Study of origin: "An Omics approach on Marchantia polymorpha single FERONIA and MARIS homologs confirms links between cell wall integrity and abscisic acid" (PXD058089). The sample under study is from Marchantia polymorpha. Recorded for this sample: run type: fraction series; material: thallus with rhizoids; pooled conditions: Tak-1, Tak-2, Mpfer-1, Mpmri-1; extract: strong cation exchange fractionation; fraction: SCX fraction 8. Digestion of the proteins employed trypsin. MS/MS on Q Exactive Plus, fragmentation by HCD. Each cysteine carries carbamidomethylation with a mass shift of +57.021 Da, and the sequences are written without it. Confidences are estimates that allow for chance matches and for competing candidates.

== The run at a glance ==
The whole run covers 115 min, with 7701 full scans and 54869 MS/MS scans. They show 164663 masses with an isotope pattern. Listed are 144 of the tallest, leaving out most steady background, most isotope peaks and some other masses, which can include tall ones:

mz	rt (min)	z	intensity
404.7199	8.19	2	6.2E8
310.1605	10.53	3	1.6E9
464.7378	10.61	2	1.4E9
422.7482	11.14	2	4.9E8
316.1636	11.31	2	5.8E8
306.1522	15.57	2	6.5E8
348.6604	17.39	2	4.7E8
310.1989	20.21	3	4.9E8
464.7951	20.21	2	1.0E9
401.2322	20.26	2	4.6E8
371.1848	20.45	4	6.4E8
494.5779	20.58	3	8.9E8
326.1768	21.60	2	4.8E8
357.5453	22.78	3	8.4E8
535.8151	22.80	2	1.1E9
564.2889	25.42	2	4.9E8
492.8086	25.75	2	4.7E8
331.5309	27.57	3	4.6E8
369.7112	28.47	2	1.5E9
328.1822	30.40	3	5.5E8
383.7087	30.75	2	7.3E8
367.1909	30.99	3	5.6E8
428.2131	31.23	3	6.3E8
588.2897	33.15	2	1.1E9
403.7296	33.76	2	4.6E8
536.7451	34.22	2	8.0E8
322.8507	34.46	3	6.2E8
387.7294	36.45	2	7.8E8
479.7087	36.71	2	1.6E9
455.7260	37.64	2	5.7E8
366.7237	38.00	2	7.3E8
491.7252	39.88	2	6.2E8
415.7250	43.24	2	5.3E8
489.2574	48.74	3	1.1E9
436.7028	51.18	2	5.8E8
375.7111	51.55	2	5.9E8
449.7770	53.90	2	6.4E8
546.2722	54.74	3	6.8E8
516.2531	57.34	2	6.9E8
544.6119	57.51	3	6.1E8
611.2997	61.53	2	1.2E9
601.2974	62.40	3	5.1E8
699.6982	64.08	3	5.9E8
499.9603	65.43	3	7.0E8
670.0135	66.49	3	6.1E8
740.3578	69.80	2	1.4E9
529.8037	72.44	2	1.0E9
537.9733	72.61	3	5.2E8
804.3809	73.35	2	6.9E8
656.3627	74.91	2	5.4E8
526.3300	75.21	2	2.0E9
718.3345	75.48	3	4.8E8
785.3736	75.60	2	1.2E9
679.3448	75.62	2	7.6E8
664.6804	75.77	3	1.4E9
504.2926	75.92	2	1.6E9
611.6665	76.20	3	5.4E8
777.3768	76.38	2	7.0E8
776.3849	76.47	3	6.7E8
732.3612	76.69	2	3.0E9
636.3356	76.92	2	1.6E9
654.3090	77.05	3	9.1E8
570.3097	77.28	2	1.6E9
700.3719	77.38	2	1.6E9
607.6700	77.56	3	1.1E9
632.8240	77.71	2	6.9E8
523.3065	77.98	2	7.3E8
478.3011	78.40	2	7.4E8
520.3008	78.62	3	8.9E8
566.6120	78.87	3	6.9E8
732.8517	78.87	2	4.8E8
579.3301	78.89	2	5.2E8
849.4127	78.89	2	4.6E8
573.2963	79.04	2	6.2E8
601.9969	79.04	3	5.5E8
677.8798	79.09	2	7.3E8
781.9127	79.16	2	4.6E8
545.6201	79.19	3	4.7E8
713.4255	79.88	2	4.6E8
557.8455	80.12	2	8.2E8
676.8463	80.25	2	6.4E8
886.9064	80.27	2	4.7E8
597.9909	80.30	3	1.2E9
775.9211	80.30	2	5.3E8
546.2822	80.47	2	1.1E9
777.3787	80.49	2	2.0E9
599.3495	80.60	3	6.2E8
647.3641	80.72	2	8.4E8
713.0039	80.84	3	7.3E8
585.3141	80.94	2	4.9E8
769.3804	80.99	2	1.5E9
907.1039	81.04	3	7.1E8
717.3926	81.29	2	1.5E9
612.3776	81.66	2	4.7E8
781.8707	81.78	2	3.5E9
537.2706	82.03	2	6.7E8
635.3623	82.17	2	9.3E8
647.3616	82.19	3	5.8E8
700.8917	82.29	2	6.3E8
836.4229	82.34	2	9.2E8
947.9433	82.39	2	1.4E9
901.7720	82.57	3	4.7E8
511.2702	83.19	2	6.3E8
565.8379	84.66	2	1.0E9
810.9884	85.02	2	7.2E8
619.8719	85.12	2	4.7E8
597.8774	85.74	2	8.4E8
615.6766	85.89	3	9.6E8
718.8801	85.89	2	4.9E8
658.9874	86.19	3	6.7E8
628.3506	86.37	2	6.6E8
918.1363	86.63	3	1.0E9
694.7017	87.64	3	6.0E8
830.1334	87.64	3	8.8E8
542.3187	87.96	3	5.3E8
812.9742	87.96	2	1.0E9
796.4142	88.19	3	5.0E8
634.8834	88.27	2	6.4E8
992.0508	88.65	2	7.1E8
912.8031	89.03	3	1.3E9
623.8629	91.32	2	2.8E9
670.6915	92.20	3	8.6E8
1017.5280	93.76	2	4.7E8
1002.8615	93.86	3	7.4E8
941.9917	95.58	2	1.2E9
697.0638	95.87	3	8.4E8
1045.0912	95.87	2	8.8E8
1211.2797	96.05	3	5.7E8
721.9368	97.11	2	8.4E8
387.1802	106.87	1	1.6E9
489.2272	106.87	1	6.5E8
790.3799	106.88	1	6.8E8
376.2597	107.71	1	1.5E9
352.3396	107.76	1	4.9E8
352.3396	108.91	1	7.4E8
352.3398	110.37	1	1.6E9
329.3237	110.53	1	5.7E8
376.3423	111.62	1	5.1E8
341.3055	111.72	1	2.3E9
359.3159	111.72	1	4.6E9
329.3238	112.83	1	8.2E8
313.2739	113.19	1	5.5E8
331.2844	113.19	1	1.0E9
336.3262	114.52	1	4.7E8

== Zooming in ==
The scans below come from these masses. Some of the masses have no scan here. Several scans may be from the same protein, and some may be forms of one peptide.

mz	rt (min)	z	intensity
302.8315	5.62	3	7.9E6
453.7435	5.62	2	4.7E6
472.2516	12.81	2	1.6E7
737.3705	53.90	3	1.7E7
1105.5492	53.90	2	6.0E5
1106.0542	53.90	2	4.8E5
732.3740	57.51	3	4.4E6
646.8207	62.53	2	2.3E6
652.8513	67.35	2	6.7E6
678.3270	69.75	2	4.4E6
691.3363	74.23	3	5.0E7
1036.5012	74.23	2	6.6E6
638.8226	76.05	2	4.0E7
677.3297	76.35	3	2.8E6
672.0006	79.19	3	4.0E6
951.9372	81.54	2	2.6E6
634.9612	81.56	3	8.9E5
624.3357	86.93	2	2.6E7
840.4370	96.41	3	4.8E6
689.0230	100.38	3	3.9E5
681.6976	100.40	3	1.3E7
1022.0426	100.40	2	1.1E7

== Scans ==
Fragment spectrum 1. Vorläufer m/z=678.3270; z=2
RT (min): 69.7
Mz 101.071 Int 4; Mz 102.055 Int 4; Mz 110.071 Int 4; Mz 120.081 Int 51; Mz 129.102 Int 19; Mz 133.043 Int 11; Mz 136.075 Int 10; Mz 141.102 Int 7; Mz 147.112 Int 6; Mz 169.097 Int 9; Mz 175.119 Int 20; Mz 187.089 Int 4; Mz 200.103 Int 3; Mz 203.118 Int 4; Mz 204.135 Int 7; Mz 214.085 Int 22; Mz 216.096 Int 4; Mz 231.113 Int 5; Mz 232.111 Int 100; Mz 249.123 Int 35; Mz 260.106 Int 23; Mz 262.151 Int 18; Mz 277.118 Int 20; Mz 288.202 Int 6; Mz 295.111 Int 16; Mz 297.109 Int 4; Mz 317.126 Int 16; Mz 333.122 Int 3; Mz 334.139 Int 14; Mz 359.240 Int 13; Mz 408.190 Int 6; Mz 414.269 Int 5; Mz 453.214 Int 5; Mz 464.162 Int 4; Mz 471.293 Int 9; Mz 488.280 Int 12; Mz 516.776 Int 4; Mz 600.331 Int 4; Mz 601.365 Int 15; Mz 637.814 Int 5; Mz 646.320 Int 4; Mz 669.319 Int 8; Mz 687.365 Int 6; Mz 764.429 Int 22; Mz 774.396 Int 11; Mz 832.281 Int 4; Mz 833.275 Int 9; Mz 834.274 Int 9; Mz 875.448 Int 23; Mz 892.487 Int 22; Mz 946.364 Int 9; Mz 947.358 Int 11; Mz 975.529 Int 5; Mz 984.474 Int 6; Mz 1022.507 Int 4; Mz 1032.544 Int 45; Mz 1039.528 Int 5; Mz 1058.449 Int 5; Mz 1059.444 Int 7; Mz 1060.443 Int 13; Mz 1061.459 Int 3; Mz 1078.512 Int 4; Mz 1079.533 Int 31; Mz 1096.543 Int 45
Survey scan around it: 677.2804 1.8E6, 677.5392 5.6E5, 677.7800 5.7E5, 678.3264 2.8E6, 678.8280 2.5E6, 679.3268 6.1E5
Marked peaks:
y1 +R	175.12
y2 +I	288.20
y3 +A	359.24
y4 +E	488.28
y5 +L	601.37
y6 +Y	764.43
y7 +Q	892.49
y8 +M(+15.99)	1039.53
y9 +G	1096.54
b2 +CV	260.11
b3 +G	317.13
b4 +M(+15.99)	464.16
y8-CH4SO	975.53
y9-CH4SO	1032.54
a1	133.04
a2	232.11
precursor-H2O(2+)	669.32
int GM(+15.99)Q	333.12
immonium Q	101.07
immonium E	102.06
immonium Y	136.08
Best hit: CVGM(+15.99)QYLEAIR (confidence 99%)

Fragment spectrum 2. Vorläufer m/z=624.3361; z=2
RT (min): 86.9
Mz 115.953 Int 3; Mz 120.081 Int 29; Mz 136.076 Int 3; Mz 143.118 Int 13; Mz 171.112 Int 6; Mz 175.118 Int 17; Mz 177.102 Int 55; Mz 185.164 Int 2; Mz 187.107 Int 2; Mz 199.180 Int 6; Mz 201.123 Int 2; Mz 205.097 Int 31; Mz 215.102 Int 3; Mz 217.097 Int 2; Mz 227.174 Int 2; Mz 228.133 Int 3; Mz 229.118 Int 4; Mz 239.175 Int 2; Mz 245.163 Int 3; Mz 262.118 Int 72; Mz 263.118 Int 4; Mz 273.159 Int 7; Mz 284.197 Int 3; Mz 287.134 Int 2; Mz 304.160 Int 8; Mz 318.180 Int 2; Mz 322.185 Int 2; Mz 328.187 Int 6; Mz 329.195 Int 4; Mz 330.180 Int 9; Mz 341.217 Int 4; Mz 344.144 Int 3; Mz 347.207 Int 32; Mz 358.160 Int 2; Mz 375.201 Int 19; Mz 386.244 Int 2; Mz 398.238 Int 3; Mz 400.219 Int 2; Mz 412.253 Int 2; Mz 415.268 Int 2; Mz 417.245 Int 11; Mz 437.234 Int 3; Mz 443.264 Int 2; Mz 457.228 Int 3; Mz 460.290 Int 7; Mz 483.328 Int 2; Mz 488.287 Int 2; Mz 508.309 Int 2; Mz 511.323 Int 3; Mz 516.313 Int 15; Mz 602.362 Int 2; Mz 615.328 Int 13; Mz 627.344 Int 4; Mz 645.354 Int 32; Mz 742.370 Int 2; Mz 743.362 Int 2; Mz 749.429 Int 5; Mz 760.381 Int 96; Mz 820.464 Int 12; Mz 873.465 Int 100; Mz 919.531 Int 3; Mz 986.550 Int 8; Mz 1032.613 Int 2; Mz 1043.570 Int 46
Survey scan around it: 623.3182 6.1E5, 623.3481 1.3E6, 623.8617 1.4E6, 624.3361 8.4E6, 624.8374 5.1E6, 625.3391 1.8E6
Marked peaks:
y1 +R	175.12
y2 +E	304.16
y3 +I	417.25
y4 +V	516.31
y5 +E	645.35
y6 +D	760.38
y7 +I	873.47
y7(2+)	437.23
y8 +L	986.55
y9 +G	1043.57
b2 +GF	205.10
b3 +G	262.12
b4 +L	375.20
b5 +I	488.29
y2-NH3	287.13
y3-NH3	400.22
y5-H2O	627.34
y6-H2O	742.37
a2	177.10
a4	347.21
a5	460.29
precursor-H2O(2+)	615.33
int GL-CO	143.12
int GL	171.11
int LI-CO	199.18
int ID-CO	201.12
int LI	227.17
int ID	229.12
int GLI	284.20
int FGL	318.18
int DEV	344.14
int IDE	358.16
int IDEV	457.23
immonium F	120.08
Best hit: GFGLIDEVIER (confidence 99%)

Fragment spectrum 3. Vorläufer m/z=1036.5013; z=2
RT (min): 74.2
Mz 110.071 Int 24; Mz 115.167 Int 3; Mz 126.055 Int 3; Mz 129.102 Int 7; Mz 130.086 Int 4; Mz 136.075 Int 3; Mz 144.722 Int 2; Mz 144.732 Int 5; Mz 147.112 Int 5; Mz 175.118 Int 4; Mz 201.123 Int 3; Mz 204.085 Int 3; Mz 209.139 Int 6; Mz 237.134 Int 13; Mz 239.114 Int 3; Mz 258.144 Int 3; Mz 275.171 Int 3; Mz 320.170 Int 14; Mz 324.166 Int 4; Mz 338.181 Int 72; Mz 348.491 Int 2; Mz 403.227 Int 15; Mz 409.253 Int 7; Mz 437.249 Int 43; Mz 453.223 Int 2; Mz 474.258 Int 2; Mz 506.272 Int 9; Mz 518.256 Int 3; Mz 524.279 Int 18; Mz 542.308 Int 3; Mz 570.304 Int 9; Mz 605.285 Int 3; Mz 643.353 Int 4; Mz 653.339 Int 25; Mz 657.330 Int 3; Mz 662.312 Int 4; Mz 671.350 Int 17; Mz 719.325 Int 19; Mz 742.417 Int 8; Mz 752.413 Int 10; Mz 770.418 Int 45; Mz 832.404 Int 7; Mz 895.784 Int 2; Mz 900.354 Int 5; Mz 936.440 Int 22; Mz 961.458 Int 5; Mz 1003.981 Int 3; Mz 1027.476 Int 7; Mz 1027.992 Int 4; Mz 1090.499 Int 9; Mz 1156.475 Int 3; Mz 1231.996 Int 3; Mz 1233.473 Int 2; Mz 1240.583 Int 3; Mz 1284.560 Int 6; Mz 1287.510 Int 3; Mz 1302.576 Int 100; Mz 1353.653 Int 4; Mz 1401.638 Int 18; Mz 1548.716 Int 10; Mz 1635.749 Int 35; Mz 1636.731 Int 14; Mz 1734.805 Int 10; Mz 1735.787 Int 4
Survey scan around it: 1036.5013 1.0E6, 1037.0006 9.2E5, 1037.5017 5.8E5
Marked peaks:
y1 +K	147.11
y2 +Q	275.17
y4 +GA	403.23
y5 +D	518.26
y6 +S	605.29
y7 +G	662.31
y8 +G	719.33
y9 +I	832.40
y10 +E	961.46
y11 +E	1090.50
y13 +PD	1302.58
y14 +V	1401.64
y15 +F	1548.72
y16 +S	1635.75
y17 +V	1734.81
y18(2+) +H	936.44
b2 +SI	201.12
b3 +H	338.18
b4 +V	437.25
b5 +S	524.28
b6 +F	671.35
b7 +V	770.42
b11	1240.58
b12 +I	1353.65
y1-H2O	129.10
y1-NH3	130.09
y2-NH3	258.14
y13-H2O	1284.56
b3-H2O	320.17
b5-H2O	506.27
b6-H2O	653.34
b7-H2O	752.41
a4	409.25
a6	643.35
precursor-NH3(2+)	1027.99
int HV-CO	209.14
int HV	237.13
int HVS	324.17
immonium H	110.07
Best hit: SIHVSFVPDEEIGGSDGAQK (confidence 99%)

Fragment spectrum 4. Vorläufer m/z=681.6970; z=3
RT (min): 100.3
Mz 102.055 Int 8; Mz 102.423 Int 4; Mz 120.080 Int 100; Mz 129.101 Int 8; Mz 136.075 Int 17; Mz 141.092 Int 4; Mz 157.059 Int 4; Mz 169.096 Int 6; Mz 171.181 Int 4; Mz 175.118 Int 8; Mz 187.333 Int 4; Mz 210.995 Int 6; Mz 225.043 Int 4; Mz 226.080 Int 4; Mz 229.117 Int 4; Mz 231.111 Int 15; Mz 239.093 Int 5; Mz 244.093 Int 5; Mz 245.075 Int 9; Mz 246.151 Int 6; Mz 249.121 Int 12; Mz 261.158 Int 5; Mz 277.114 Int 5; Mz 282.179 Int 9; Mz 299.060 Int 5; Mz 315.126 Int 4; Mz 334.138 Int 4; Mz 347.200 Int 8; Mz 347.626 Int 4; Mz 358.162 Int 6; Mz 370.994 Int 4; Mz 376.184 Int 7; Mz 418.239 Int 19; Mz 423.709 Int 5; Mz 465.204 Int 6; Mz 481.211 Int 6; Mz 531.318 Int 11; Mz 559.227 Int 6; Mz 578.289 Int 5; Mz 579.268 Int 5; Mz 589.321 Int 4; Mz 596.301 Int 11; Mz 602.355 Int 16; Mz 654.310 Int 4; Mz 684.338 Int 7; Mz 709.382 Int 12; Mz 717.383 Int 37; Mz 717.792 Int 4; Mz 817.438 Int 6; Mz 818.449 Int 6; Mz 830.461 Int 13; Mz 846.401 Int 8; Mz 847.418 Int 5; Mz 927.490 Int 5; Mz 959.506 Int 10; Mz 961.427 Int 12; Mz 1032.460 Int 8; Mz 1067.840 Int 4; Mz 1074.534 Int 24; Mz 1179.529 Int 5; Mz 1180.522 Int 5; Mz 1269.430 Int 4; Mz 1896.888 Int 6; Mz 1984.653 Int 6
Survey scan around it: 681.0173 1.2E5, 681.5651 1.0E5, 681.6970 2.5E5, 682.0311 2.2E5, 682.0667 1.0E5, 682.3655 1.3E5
Marked peaks:
y1 +R	175.12
y2 +A	246.15
y3 +T	347.20
y4 +A	418.24
y5 +I	531.32
y6 +A	602.36
y7 +D	717.38
y8 +I	830.46
y9 +E	959.51
y10 +D	1074.53
b2 +EN	244.09
b3 +A	315.13
b6 +PAI	596.30
b7 +I	709.38
b2-H2O	226.08
b5-H2O	465.20
b6-H2O	578.29
b6-NH3	579.27
a1	102.06
int AP	169.10
int ID	229.12
int DE	245.08
int IF	261.16
int PAI	282.18
int FID	376.18
immonium F	120.08
Best hit: ENAPAIIFIDEIDAIATAR (confidence 99%)

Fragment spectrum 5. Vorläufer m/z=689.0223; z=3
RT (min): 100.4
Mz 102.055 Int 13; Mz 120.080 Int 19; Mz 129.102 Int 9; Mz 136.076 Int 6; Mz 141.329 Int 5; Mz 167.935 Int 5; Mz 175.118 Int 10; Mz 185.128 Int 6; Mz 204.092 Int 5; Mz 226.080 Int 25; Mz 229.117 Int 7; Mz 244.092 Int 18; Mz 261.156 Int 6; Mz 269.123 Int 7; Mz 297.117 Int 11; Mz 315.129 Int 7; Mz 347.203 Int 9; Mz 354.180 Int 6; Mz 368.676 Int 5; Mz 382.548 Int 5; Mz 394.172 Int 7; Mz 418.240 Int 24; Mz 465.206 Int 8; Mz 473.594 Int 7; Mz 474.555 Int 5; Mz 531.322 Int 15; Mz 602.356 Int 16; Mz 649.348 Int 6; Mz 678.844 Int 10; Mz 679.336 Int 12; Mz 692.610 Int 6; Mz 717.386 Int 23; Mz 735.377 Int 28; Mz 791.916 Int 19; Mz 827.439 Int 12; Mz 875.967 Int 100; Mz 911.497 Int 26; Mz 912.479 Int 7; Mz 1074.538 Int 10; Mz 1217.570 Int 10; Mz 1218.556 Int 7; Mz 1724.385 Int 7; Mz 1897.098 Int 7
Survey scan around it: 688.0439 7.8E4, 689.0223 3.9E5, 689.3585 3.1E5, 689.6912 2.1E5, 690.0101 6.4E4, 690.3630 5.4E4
Against scan 4, this peptide measures about 21.98 Da heavier. Recurring here: scan 4's b2, b3, y1, y3, y4, y5, y6 and y7.
Marked peaks:
y1 +R	175.12
y3 +TA	347.20
y4 +A	418.24
y5 +I	531.32
y6 +A	602.36
y7 +D	717.39
y12(2+)	678.84
y13(2+) +I	735.38
y14(2+) +I	791.92
y15(2+) +A	827.44
y16(2+) +P	875.97
b2 +EN	244.09
b3 +A	315.13
b2-H2O	226.08
b3-H2O	297.12
b4-H2O	394.17
b5-H2O	465.21
b11-H2O	1217.57
b11-NH3	1218.56
a1	102.06
int AI	185.13
int ID	229.12
immonium F	120.08
Best hit: ENAPAIIFIDEIDAIATAR plus a sodium ion in place of a proton (+21.982 Da), site not determined (confidence 90%)

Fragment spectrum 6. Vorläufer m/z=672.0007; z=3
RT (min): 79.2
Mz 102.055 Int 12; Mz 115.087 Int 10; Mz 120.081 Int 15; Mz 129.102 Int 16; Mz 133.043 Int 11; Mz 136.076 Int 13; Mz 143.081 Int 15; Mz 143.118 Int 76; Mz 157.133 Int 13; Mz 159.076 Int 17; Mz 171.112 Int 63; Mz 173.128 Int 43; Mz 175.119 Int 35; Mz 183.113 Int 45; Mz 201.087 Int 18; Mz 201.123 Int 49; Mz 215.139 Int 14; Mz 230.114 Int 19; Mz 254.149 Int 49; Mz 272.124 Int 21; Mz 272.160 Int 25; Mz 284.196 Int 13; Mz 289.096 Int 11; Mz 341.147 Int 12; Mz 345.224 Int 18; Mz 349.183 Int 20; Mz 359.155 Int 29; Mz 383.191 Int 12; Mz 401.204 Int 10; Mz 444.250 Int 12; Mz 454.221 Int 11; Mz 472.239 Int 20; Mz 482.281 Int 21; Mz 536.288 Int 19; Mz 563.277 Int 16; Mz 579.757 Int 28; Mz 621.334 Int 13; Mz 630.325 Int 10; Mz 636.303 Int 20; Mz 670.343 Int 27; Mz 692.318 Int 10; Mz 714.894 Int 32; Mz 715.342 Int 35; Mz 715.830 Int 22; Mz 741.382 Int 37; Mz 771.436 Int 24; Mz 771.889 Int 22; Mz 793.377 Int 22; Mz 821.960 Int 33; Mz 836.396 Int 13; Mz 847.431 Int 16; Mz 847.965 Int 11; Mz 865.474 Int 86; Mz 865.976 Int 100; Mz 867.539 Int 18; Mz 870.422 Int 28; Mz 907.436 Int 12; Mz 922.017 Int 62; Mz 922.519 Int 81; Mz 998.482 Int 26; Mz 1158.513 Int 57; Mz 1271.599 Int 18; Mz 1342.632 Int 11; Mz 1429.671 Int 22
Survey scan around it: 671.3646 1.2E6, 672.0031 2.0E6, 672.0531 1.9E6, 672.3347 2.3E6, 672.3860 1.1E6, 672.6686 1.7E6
Marked peaks:
y1 +R	175.12
y3 +AV	345.22
y4 +H	482.28
y6 +GM	670.34
y7 +A	741.38
y8 +E	870.42
y9 +Q	998.48
y10 +C	1158.51
y10(2+)	579.76
y11 +I	1271.60
y11(2+)	636.30
y12 +A	1342.63
y13 +S	1429.67
y13(2+)	715.34
y15(2+) +EI	836.40
y17(2+) +AA	907.44
b2 +IS	201.12
b3 +A	272.16
b5 +AE	472.24
b2-H2O	183.11
b3-H2O	254.15
a2	173.13
int SAA	230.11
int AAE	272.12
int SAAE	359.16
int AEIS	401.20
immonium E	102.06
immonium C(cam)	133.04
Best hit: ISAAEISAICQEAGMHAVR (confidence 99%)

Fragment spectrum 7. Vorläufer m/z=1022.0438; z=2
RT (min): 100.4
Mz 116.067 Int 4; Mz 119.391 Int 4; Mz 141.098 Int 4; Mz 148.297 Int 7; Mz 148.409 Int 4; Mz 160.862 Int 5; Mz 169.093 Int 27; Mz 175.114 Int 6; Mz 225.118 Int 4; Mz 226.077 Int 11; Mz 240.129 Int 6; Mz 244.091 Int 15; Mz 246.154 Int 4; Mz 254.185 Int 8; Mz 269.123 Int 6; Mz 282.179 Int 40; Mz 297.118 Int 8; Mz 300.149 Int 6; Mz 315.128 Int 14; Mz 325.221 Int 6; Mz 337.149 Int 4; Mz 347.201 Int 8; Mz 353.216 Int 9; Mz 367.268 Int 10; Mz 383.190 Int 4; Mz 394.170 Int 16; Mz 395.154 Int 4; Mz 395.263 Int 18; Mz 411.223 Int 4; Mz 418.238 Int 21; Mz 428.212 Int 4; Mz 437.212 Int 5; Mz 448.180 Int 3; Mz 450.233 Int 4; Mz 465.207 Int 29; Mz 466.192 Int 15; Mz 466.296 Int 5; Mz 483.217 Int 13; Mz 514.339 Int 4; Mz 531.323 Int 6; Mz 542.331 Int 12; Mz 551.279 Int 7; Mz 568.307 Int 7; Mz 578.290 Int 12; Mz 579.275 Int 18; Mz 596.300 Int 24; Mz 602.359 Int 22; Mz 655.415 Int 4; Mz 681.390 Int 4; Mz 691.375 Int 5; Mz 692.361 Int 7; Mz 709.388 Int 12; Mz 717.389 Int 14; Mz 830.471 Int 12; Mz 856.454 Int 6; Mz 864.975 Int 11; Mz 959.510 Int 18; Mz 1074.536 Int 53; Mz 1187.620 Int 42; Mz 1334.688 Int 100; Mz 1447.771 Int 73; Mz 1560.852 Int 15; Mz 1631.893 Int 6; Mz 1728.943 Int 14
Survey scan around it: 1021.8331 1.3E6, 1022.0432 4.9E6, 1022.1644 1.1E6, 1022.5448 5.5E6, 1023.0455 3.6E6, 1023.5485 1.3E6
Same neutral mass as scan 4, at another charge and at about the same time. Recurring here: scan 4's y3, y4, y5, y6, y7, y8, y9 and y10.
Marked peaks:
y2 +AR	246.15
y3 +T	347.20
y4 +A	418.24
y5 +I	531.32
y6 +A	602.36
y7 +D	717.39
y8 +I	830.47
y9 +E	959.51
y10 +D	1074.54
y11 +I	1187.62
y12 +F	1334.69
y13 +I	1447.77
y14 +I	1560.85
y15 +A	1631.89
y16 +P	1728.94
y16(2+)	864.98
b2 +EN	244.09
b3 +A	315.13
b5 +PA	483.22
b6 +I	596.30
b7 +I	709.39
b8 +F	856.45
b3-H2O	297.12
b4-H2O	394.17
b4-NH3	395.15
b5-H2O	465.21
b5-NH3	466.19
b6-H2O	578.29
b6-NH3	579.28
b7-H2O	691.38
b7-NH3	692.36
a6	568.31
a7	681.39
int PAI	282.18
int APAI	353.22
int PAII	395.26
int PAIIF	542.33
int PAIIFI	655.42
Best hit: ENAPAIIFIDEIDAIATAR (confidence 99%)

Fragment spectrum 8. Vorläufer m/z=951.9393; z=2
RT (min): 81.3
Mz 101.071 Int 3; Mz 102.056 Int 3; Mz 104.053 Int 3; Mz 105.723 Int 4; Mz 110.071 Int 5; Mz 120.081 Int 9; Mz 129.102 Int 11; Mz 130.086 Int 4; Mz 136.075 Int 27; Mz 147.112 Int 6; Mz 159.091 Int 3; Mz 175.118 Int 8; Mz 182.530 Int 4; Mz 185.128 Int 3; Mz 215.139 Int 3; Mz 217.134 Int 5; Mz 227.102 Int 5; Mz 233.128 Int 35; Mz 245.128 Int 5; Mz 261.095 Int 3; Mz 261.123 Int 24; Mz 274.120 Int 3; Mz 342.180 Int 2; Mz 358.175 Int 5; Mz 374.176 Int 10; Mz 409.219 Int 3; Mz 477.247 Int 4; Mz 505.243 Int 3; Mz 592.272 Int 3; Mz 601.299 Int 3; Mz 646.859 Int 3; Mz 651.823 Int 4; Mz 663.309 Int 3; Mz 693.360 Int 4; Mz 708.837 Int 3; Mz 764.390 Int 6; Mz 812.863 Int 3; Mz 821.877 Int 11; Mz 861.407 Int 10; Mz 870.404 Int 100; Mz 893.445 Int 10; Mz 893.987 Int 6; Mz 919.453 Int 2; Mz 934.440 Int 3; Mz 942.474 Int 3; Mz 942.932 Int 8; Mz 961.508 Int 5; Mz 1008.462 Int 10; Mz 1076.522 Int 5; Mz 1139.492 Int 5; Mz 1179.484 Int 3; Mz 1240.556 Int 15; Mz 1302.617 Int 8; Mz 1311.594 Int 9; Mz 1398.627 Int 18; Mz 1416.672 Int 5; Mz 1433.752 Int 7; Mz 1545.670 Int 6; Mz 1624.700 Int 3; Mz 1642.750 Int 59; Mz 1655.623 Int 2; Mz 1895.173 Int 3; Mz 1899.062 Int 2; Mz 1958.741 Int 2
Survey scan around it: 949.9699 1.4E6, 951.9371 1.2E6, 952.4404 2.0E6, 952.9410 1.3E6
Marked peaks:
y1 +R	175.12
y3 +YA	409.22
y6 +GNI	693.36
y8 +EA	893.45
y9 +D	1008.46
y11 +TM	1240.56
y12 +A	1311.59
y13 +S	1398.63
y15 +PF	1642.75
y15(2+)	821.88
y16(2+) +P	870.40
b2 +YP	261.12
b3 +P	358.18
b4 +F	505.24
b5 +S	592.27
b6 +A	663.31
y15-H2O(2+)	812.86
y16-H2O(2+)	861.41
a2	233.13
a4	477.25
precursor-H2O(2+)	942.93
int PF-CO	217.13
int PF	245.13
int PPF	342.18
int PPFSAT	601.30
immonium E	102.06
immonium M	104.05
immonium F	120.08
immonium Y	136.08
Best hit: YPPFSATMDEAGNIYAR (confidence 99%)

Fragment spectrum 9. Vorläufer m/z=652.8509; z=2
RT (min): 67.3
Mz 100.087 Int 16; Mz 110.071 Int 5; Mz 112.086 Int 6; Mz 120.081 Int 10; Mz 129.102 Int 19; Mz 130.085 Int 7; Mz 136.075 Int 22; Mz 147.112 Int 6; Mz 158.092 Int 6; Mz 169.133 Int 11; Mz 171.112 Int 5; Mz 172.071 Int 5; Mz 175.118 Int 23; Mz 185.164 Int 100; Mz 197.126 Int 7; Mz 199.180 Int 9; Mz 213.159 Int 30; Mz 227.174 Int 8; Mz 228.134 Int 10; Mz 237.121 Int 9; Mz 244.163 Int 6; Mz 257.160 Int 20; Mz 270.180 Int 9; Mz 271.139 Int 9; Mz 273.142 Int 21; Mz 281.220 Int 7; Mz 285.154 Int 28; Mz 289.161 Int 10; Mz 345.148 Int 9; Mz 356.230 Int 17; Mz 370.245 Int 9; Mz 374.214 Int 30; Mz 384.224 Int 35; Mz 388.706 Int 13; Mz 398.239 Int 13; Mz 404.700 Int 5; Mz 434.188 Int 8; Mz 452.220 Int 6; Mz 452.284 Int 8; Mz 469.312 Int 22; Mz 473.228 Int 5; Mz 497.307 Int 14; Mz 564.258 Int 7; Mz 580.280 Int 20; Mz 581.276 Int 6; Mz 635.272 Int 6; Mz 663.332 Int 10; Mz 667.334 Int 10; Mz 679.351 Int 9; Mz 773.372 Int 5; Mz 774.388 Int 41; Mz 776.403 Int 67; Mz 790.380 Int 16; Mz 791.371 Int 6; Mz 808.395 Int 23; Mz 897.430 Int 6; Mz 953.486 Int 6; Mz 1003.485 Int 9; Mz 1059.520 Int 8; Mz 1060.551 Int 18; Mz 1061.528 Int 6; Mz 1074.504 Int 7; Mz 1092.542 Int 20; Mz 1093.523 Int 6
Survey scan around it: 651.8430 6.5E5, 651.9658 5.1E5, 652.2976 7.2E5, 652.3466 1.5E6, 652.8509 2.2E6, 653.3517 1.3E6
Marked peaks: none
Best hit: unidentified

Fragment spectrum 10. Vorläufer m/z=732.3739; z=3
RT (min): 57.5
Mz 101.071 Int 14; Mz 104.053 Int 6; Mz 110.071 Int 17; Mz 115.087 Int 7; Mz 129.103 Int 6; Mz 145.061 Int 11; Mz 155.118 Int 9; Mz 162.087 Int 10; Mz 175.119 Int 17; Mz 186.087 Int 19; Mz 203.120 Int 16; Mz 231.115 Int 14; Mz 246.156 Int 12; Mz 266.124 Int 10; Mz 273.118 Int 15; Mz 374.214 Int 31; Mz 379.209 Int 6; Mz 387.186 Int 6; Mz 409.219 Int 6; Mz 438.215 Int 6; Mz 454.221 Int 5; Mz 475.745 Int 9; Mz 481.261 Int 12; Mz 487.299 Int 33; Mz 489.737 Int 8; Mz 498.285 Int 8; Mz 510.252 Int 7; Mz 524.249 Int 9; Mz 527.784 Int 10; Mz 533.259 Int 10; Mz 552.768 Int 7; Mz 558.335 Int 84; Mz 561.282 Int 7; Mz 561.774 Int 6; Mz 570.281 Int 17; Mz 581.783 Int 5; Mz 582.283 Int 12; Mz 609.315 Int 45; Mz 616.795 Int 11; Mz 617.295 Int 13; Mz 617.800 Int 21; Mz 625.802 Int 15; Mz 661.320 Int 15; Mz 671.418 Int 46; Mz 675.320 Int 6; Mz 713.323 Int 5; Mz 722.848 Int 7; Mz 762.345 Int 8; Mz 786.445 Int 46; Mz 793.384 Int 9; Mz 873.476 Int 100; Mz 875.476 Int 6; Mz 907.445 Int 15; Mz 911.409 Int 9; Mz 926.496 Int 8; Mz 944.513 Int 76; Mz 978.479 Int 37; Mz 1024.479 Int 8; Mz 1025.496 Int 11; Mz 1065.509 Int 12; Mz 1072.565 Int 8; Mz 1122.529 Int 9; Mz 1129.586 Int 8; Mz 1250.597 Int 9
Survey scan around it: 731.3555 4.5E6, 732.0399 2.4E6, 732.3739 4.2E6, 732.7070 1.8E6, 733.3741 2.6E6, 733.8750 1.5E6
Marked peaks:
y1 +R	175.12
y2 +A	246.16
y3 +Q	374.21
y4 +I	487.30
y5 +A	558.34
y6 +I	671.42
y7 +D	786.45
y8 +S	873.48
y9 +A	944.51
y10 +Q	1072.57
y11 +G	1129.59
b2 +VM	231.12
b4 +IH	481.26
b5 +Q	609.32
b9	907.45
b9(2+)	454.22
b10 +A	978.48
b10(2+)	489.74
b11 +S	1065.51
b11(2+)	533.26
b12 +G	1122.53
b12(2+)	561.77
b13 +Q	1250.60
b13(2+)	625.80
b14(2+) +A	661.32
b16(2+) +SD	762.35
y9-H2O	926.50
y10-H2O(2+)	527.78
b11-H2O(2+)	524.25
b12-H2O(2+)	552.77
b13-H2O(2+)	616.80
a2	203.12
int SG	145.06
int GQ	186.09
int HQ	266.12
int SGQ	273.12
int IHQ	379.21
int ASDI	387.19
int MIHQ	510.25
immonium Q	101.07
immonium M	104.05
immonium H	110.07
b13-H2O(2+) 13C	617.30
Best hit: VMIHQPSGGASGQASDIAIQAR via the M+1 peak (confidence 99%)

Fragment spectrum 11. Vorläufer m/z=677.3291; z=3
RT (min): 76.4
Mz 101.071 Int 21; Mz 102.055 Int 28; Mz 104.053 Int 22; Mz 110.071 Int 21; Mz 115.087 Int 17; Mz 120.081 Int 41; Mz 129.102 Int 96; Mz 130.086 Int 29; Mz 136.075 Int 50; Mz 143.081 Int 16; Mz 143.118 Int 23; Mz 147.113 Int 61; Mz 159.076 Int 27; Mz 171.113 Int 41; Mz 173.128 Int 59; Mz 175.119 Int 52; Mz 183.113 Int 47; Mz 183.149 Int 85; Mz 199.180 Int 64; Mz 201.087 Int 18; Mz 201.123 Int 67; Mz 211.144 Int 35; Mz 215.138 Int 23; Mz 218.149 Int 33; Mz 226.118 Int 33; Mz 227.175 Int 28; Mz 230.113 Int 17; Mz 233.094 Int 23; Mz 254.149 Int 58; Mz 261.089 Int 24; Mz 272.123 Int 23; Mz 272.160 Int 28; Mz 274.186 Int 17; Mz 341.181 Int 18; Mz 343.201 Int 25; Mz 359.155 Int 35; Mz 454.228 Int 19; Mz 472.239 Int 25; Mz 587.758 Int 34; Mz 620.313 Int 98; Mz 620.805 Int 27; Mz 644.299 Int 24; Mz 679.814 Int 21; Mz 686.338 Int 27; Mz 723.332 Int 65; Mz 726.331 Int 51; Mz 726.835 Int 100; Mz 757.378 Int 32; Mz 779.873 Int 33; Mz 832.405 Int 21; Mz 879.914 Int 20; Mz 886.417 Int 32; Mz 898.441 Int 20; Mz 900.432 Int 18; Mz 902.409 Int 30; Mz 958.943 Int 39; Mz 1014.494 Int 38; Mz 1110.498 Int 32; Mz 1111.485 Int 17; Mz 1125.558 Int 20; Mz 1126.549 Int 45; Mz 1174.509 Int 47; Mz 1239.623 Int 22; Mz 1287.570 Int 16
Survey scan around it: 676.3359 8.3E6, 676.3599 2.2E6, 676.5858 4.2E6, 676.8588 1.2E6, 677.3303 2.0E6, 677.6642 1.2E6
Compared with scan 6, this peptide measures about 15.99 Da heavier. Recurring here: scan 6's b2, b3, b5 and y1. Shifted by that mass, divided by the ion's charge: that scan's y6 to 686.34, y7 to 757.38, y8 to 886.42, y10 to 1174.51, y10(2+) to 587.76.
Marked peaks:
y1 +R	175.12
y2 +V	274.19
y6	686.34
y7 +A	757.38
y8 +E	886.42
y10 +CQ	1174.51
y10(2+)	587.76
y11(2+) +I	644.30
y12(2+) +A	679.81
y13(2+) +S	723.33
y14(2+) +I	779.87
y16(2+) +AE	879.91
y18(2+) +SA	958.94
b2 +IS	201.12
b3 +A	272.16
b4 +A	343.20
b5 +E	472.24
b2-H2O	183.11
b3-H2O	254.15
b5-H2O	454.23
b11-H2O	1126.55
a2	173.13
int AA-CO	115.09
int AA	143.08
int AV-CO	143.12
int SA	159.08
int AV	171.11
int AE	201.09
int SAA	230.11
int AAE	272.12
int SAAE	359.16
immonium Q	101.07
immonium E	102.06
immonium M	104.05
immonium H	110.07
Best hit: ISAAEISAICQEAGM(+15.99)HAVR (confidence 99%)

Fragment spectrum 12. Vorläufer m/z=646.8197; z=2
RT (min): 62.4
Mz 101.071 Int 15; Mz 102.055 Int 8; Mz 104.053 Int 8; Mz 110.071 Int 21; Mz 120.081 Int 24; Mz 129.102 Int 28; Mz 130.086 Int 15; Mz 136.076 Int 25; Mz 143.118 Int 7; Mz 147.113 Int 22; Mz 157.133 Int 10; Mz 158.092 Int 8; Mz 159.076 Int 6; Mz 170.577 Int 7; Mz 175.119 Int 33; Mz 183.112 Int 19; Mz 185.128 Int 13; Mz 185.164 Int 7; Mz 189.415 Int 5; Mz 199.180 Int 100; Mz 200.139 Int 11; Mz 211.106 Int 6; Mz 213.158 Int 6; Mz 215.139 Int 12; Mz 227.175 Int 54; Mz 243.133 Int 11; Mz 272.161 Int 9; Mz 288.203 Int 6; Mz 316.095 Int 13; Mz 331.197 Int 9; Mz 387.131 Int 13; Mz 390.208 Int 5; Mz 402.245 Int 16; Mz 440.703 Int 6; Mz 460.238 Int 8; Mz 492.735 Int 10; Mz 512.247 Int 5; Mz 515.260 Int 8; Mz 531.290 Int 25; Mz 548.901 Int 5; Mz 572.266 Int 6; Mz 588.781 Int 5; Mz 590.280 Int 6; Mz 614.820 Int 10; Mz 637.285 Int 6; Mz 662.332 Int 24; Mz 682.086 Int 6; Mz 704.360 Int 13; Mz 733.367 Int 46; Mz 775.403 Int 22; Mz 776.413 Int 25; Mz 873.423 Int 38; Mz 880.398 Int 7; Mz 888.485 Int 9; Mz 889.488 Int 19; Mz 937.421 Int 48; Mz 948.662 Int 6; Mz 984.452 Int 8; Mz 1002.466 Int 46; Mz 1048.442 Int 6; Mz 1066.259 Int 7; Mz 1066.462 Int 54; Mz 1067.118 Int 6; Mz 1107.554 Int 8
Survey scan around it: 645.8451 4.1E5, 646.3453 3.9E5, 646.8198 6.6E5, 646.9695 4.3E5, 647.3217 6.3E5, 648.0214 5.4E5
Marked peaks:
y1 +R	175.12
y2 +L	288.20
y3 +N	402.25
y4 +E	531.29
y5 +M	662.33
y6 +A	733.37
y7 +M(+15.99)	880.40
y7(2+)	440.70
y8 +G	937.42
y9 +E	1066.46
y10(2+) +L	590.28
b2 +LL	227.18
y1-NH3	158.09
y8-CH4SO	873.42
y9-CH4SO	1002.47
y9-H2O	1048.44
a2	199.18
precursor-CH4SO(2+)	614.82
int LE-CO	215.14
int LE	243.13
immonium E	102.06
immonium M	104.05
Best hit: LLEGM(+15.99)AMENLR (confidence 99%)

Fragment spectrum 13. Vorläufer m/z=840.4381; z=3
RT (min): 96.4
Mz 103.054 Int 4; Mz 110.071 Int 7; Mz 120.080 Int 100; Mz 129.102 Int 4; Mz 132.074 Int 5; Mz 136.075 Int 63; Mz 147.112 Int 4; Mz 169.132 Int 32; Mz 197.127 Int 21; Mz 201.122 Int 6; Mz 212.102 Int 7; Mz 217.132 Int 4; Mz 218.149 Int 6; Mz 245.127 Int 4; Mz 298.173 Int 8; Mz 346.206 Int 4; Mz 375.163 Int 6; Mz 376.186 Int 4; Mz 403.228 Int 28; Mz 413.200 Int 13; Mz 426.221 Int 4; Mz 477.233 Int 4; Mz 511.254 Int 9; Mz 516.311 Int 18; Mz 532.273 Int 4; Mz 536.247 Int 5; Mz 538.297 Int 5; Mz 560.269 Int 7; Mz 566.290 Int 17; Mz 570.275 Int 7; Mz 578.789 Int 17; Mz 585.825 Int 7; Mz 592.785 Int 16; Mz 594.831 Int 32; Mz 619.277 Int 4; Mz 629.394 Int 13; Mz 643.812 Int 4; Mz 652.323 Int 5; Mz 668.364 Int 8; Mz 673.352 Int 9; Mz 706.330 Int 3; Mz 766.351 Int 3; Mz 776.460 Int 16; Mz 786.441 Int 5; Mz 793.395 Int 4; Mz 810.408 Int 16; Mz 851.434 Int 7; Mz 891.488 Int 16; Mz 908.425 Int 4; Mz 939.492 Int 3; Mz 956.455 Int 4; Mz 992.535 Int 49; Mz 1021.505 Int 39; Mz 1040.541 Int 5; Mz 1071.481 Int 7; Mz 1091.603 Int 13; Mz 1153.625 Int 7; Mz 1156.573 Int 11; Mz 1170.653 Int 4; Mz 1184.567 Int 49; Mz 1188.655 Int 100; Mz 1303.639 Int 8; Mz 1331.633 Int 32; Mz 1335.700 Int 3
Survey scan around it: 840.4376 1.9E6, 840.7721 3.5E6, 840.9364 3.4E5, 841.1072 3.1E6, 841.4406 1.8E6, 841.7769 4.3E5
Marked peaks:
y1 +K	147.11
y2 +A	218.15
y3 +Q	346.21
y4 +G	403.23
y5 +I	516.31
y6 +L	629.39
y7 +F	776.46
y8 +D	891.49
y9 +T	992.54
y10 +V	1091.60
y11 +P	1188.66
y11(2+)	594.83
y12(2+) +F	668.36
b5	566.29
b7 +PF	810.41
b9 +PN	1021.51
b9(2+)	511.25
b10 +Y	1184.57
b10(2+)	592.79
b11 +F	1331.63
y1-H2O	129.10
y11-H2O	1170.65
y11-H2O(2+)	585.83
b12-NH3(2+)	706.33
a2	201.12
a5	538.30
a10	1156.57
a11	1303.64
int PV-CO	169.13
int PV	197.13
int PN	212.10
int PF-CO	217.13
int PF	245.13
int PVT	298.17
int PNY	375.16
int DFL	376.19
int PVTD	413.20
int TDFL	477.23
int PVTDF	560.27
int PVTDFL	673.35
int PFPNYF	766.35
immonium H	110.07
immonium F	120.08
immonium Y	136.08
Best hit: IDTVHPFPNYFPVTDFLIGQAK (confidence 99%)

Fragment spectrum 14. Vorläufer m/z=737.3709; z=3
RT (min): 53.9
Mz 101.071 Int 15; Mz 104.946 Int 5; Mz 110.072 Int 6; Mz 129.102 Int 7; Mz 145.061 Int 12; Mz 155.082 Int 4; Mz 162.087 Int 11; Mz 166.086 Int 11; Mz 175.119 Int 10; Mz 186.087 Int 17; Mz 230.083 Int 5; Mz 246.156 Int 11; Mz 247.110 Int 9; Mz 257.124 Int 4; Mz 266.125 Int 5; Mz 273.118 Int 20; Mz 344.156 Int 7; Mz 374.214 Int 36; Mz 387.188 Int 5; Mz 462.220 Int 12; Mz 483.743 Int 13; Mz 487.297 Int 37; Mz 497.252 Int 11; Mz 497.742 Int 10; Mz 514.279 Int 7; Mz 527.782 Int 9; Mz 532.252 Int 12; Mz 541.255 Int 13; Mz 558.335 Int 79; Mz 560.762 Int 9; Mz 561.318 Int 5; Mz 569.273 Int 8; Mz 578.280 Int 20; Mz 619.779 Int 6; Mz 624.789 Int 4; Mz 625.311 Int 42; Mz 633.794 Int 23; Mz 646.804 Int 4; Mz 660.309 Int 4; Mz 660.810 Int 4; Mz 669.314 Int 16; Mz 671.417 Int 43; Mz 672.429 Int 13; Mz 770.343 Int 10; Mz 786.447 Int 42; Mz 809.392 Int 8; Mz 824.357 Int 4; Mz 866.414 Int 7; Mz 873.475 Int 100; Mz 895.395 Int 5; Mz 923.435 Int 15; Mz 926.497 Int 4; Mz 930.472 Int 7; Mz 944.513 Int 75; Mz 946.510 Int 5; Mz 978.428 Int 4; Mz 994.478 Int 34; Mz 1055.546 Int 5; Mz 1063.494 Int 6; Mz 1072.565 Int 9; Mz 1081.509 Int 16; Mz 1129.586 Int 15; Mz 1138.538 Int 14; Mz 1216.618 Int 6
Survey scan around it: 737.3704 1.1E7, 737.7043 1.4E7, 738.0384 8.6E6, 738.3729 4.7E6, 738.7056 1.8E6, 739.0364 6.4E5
Marked peaks:
y1 +R	175.12
y2 +A	246.16
y3 +Q	374.21
y4 +I	487.30
y5 +A	558.34
y6 +I	671.42
y7 +D	786.45
y8 +S	873.48
y9 +A	944.51
y10 +Q	1072.57
y11 +G	1129.59
y12 +S	1216.62
b2 +VM(+15.99)	247.11
b4 +IH	497.25
b5 +Q	625.31
b7 +PS	809.39
b8 +G	866.41
b9 +G	923.44
b9(2+)	462.22
b10 +A	994.48
b10(2+)	497.74
b11 +S	1081.51
b11(2+)	541.26
b12 +G	1138.54
b13(2+) +Q	633.79
b14(2+) +A	669.31
b16(2+) +SD	770.34
y9-H2O	926.50
y10-NH3	1055.55
y10-H2O(2+)	527.78
b10-CH4SO	930.47
b11-H2O	1063.49
b11-H2O(2+)	532.25
b12-H2O(2+)	560.76
b13-H2O(2+)	624.79
b14-H2O(2+)	660.31
b14-NH3(2+)	660.81
int SG	145.06
int GQ	186.09
int GQA	257.12
int HQ	266.13
int SGQ	273.12
int ASGQ	344.16
int ASDI	387.19
immonium Q	101.07
immonium H	110.07
Best hit: VM(+15.99)IHQPSGGASGQASDIAIQAR (confidence 99%)

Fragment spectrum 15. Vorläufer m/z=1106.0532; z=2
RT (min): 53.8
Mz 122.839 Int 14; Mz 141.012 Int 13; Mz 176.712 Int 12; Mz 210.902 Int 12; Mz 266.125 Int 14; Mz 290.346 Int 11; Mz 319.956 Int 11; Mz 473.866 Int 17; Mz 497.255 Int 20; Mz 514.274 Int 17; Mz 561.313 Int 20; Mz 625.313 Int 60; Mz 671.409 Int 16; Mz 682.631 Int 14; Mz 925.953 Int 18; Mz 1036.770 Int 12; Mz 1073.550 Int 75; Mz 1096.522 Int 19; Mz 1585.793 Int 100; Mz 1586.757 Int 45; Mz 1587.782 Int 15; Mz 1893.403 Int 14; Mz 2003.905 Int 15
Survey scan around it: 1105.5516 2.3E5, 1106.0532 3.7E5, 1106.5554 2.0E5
Marked peaks:
y17	1585.79
y19(2+) +HQ	925.95
b4	497.26
b5 +Q	625.31
b5-CH4SO	561.31
precursor-CH4SO(2+)	1073.55
Best hit: VM(+15.99)IHQPSGGASGQASDIAIQAR via the M+1 peak (confidence 60%)

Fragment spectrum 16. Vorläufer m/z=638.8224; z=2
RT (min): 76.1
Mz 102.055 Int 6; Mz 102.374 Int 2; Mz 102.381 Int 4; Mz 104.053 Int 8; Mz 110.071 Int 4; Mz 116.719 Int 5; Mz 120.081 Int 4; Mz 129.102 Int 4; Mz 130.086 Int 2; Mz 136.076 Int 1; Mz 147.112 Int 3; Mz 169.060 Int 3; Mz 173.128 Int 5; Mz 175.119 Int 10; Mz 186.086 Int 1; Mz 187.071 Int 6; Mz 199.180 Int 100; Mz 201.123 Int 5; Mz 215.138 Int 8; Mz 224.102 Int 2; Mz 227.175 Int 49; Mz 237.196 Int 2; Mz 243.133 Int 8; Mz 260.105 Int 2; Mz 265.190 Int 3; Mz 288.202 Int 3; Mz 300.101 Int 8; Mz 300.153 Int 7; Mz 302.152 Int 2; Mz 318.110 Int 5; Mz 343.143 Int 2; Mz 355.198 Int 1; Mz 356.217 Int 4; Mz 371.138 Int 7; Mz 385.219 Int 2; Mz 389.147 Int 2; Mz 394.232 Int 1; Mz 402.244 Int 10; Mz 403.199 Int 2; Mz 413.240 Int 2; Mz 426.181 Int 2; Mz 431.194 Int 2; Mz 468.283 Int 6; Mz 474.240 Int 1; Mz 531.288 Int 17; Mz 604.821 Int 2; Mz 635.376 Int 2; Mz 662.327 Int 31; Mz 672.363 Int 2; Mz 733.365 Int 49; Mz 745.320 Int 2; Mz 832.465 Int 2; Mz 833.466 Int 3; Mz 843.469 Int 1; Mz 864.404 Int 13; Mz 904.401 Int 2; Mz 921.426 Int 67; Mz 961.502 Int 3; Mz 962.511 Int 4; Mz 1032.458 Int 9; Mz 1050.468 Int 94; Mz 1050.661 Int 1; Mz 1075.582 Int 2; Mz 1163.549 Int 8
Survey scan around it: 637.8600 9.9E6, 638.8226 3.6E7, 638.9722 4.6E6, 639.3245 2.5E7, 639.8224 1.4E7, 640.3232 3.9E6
Against scan 12, this peptide measures about 15.99 Da lighter. The peaks in common include scan 12's b2, y1, y2, y3, y4, y5 and y6. Shifted by that mass: scan 12's y7 to 864.40, y8 to 921.43, y9 to 1050.47.
Marked peaks:
y1 +R	175.12
y2 +L	288.20
y3 +N	402.24
y4 +E	531.29
y5 +M	662.33
y6 +A	733.37
y7 +M	864.40
y8 +G	921.43
y9 +E	1050.47
y10 +L	1163.55
b2 +LL	227.18
b3 +E	356.22
b4 +G	413.24
y3-NH3	385.22
y8-NH3	904.40
y9-H2O	1032.46
a2	199.18
int EG-H2O	169.06
int EG	187.07
int LE-CO	215.14
int LE	243.13
int GMA	260.11
int EGM-H2O	300.10
int LEG	300.15
int EGM	318.11
int EGMA	389.15
int LEGM	431.19
immonium E	102.06
immonium M	104.05
Best hit: LLEGMAMENLR (confidence 99%)

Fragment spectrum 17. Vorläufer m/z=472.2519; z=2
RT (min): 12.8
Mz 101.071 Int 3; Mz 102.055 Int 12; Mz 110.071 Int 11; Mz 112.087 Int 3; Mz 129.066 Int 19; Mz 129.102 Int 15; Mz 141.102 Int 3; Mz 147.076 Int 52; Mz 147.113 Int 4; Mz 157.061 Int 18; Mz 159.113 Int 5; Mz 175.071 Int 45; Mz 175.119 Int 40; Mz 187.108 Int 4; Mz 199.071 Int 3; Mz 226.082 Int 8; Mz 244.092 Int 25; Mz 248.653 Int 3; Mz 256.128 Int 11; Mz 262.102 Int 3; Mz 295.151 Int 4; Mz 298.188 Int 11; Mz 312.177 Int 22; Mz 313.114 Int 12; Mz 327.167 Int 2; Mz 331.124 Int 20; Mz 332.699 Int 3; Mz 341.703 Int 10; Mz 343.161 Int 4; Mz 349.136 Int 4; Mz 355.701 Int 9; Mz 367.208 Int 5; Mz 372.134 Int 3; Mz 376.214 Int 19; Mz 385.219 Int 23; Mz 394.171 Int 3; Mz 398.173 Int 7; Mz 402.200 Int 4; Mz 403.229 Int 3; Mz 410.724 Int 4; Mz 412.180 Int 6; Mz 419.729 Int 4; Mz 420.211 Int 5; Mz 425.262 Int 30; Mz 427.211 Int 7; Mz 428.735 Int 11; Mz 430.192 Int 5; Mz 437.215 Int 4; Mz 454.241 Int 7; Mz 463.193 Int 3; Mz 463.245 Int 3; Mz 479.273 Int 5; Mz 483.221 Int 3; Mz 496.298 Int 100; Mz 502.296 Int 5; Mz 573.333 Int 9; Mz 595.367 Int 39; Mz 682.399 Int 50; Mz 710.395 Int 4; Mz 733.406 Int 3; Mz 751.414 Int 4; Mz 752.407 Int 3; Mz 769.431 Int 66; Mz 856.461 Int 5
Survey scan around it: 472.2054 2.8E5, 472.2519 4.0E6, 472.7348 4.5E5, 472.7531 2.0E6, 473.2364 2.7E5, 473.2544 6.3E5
Marked peaks:
y1 +R	175.12
y2 +H	312.18
y3 +L	425.26
y4 +A	496.30
y4(2+)	248.65
y5 +V	595.37
y5(2+)	298.19
y6 +S	682.40
y6(2+)	341.70
y7 +S	769.43
y7(2+)	385.22
y8 +S	856.46
y8(2+)	428.74
b2 +SS	175.07
b3 +S	262.10
b4 +S	349.14
y2-NH3	295.15
y4-NH3	479.27
y6-H2O(2+)	332.70
y7-H2O	751.41
y7-NH3	752.41
y7-H2O(2+)	376.21
y8-H2O(2+)	419.73
b2-H2O	157.06
b3-H2O	244.09
b4-H2O	331.12
b5-H2O	430.19
a2	147.08
precursor-H2O(2+)	463.25
int SV-CO	159.11
int SV	187.11
immonium H	110.07
immonium R-NH3	112.09
Best hit: SSSSVALHR (confidence 99%)

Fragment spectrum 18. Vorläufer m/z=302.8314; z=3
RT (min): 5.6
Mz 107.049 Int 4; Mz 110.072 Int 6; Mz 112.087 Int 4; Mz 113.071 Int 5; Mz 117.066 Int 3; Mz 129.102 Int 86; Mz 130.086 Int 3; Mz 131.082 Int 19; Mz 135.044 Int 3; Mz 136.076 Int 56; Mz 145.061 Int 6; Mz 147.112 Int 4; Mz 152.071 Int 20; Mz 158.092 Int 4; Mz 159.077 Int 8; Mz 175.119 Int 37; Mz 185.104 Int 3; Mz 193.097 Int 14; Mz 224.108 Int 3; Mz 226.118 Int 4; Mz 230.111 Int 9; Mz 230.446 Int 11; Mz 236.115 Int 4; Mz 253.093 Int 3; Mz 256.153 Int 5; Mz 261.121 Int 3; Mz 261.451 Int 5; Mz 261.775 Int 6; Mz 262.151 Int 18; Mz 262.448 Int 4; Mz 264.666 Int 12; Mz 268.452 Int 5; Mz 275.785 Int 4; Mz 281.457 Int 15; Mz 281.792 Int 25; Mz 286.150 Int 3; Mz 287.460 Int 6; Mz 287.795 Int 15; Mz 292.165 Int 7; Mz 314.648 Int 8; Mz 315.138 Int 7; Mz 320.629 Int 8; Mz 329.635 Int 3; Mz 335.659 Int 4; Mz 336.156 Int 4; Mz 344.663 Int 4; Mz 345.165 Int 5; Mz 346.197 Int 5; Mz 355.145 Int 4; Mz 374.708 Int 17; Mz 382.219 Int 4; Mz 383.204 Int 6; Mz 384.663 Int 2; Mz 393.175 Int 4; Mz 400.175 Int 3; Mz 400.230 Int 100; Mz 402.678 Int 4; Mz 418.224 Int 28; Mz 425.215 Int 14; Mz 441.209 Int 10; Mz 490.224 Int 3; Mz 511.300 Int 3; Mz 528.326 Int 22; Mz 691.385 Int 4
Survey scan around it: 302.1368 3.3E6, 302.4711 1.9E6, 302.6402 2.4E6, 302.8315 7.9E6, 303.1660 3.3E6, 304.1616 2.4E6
Marked peaks:
y1 +R	175.12
y3 +PQ	400.23
y4 +K	528.33
y4(2+)	264.67
y5 +Y	691.39
y5(2+)	346.20
y6(2+) +G	374.71
y7(2+) +S	418.22
b2 +AS	159.08
y1-NH3	158.09
y2-NH3	286.15
y3-H2O	382.22
y3-NH3	383.20
y4-NH3	511.30
y4-NH3(2+)	256.15
b5-NH3	490.22
a2	131.08
int SG-CO	117.07
int SG	145.06
int PQ	226.12
int YK	292.17
immonium R-NH3	112.09
immonium Y	136.08
Best hit: ASGYKPQR (confidence 99%)

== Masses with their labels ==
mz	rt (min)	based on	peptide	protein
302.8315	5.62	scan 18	ASGYKPQR	N-acyl-aliphatic-L-amino acid amidohydrolase (A0A176W631)
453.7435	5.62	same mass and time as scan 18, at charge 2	ASGYKPQR	N-acyl-aliphatic-L-amino acid amidohydrolase (A0A176W631)
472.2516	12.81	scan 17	SSSSVALHR	26S proteasome regulatory subunit 6B homolog (A0A176W110)
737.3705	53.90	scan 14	VM(+15.99)IHQPSGGASGQASDIAIQAR	ATP-dependent Clp protease proteolytic subunit (A0AAF6BLU8)
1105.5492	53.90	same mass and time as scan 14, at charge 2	VM(+15.99)IHQPSGGASGQASDIAIQAR	ATP-dependent Clp protease proteolytic subunit (A0AAF6BLU8)
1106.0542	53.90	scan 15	VM(+15.99)IHQPSGGASGQASDIAIQAR via the M+1 peak (uncertain)	ATP-dependent Clp protease proteolytic subunit (A0AAF6BLU8), if the peptide is right
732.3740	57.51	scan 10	VMIHQPSGGASGQASDIAIQAR via the M+1 peak	ATP-dependent Clp protease proteolytic subunit (A0AAF6BLU8)
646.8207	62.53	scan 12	LLEGM(+15.99)AMENLR	N-acyl-aliphatic-L-amino acid amidohydrolase (A0A176W631)
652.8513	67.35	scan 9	unlabelled	-
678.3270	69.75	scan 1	CVGM(+15.99)QYLEAIR	N-acyl-aliphatic-L-amino acid amidohydrolase (A0A176W631)
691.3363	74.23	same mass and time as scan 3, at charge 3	SIHVSFVPDEEIGGSDGAQK	N-acyl-aliphatic-L-amino acid amidohydrolase (A0A176W631)
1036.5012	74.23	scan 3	SIHVSFVPDEEIGGSDGAQK	N-acyl-aliphatic-L-amino acid amidohydrolase (A0A176W631)
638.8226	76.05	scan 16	LLEGMAMENLR	N-acyl-aliphatic-L-amino acid amidohydrolase (A0A176W631)
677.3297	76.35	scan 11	ISAAEISAICQEAGM(+15.99)HAVR	26S proteasome regulatory subunit 6B homolog (A0A176W110)
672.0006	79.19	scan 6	ISAAEISAICQEAGMHAVR	26S proteasome regulatory subunit 6B homolog (A0A176W110)
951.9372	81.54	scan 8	YPPFSATMDEAGNIYAR	N-acyl-aliphatic-L-amino acid amidohydrolase (A0A176W631)
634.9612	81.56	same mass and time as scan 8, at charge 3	YPPFSATMDEAGNIYAR	N-acyl-aliphatic-L-amino acid amidohydrolase (A0A176W631)
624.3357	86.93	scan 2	GFGLIDEVIER	ATP-dependent Clp protease proteolytic subunit (A0AAF6BLU8)
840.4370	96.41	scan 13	IDTVHPFPNYFPVTDFLIGQAK	N-acyl-aliphatic-L-amino acid amidohydrolase (A0A176W631)
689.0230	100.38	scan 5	ENAPAIIFIDEIDAIATAR with a sodium ion in place of a proton (+21.982 Da); the site is not settled	26S proteasome regulatory subunit 6B homolog (A0A176W110)
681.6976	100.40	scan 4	ENAPAIIFIDEIDAIATAR	26S proteasome regulatory subunit 6B homolog (A0A176W110)
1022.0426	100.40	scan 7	ENAPAIIFIDEIDAIATAR	26S proteasome regulatory subunit 6B homolog (A0A176W110)

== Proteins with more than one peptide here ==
- Scans 1, 3, 8, 12, 13, 16 and 18: 6 peptides of N-acyl-aliphatic-L-amino acid amidohydrolase (AXG93_2175s1230, A0A176W631). These scans cover residues 59-80, 130-146, 153-163, 167-194 and 247-257 of its 471 residues.
- Scans 2, 10 and 14: 2 peptides of ATP-dependent Clp protease proteolytic subunit (Mp_5g24510, A0AAF6BLU8). These scans cover residues 153-174 and 215-225 of its 241 residues. Scan 15 may belong here too.
- Scans 4, 5, 6, 7, 11 and 17: 3 peptides of 26S proteasome regulatory subunit 6B homolog (AXG93_3310s1180, A0A176W110). These scans cover residues 123-131, 253-271 and 367-385 of its 415 residues.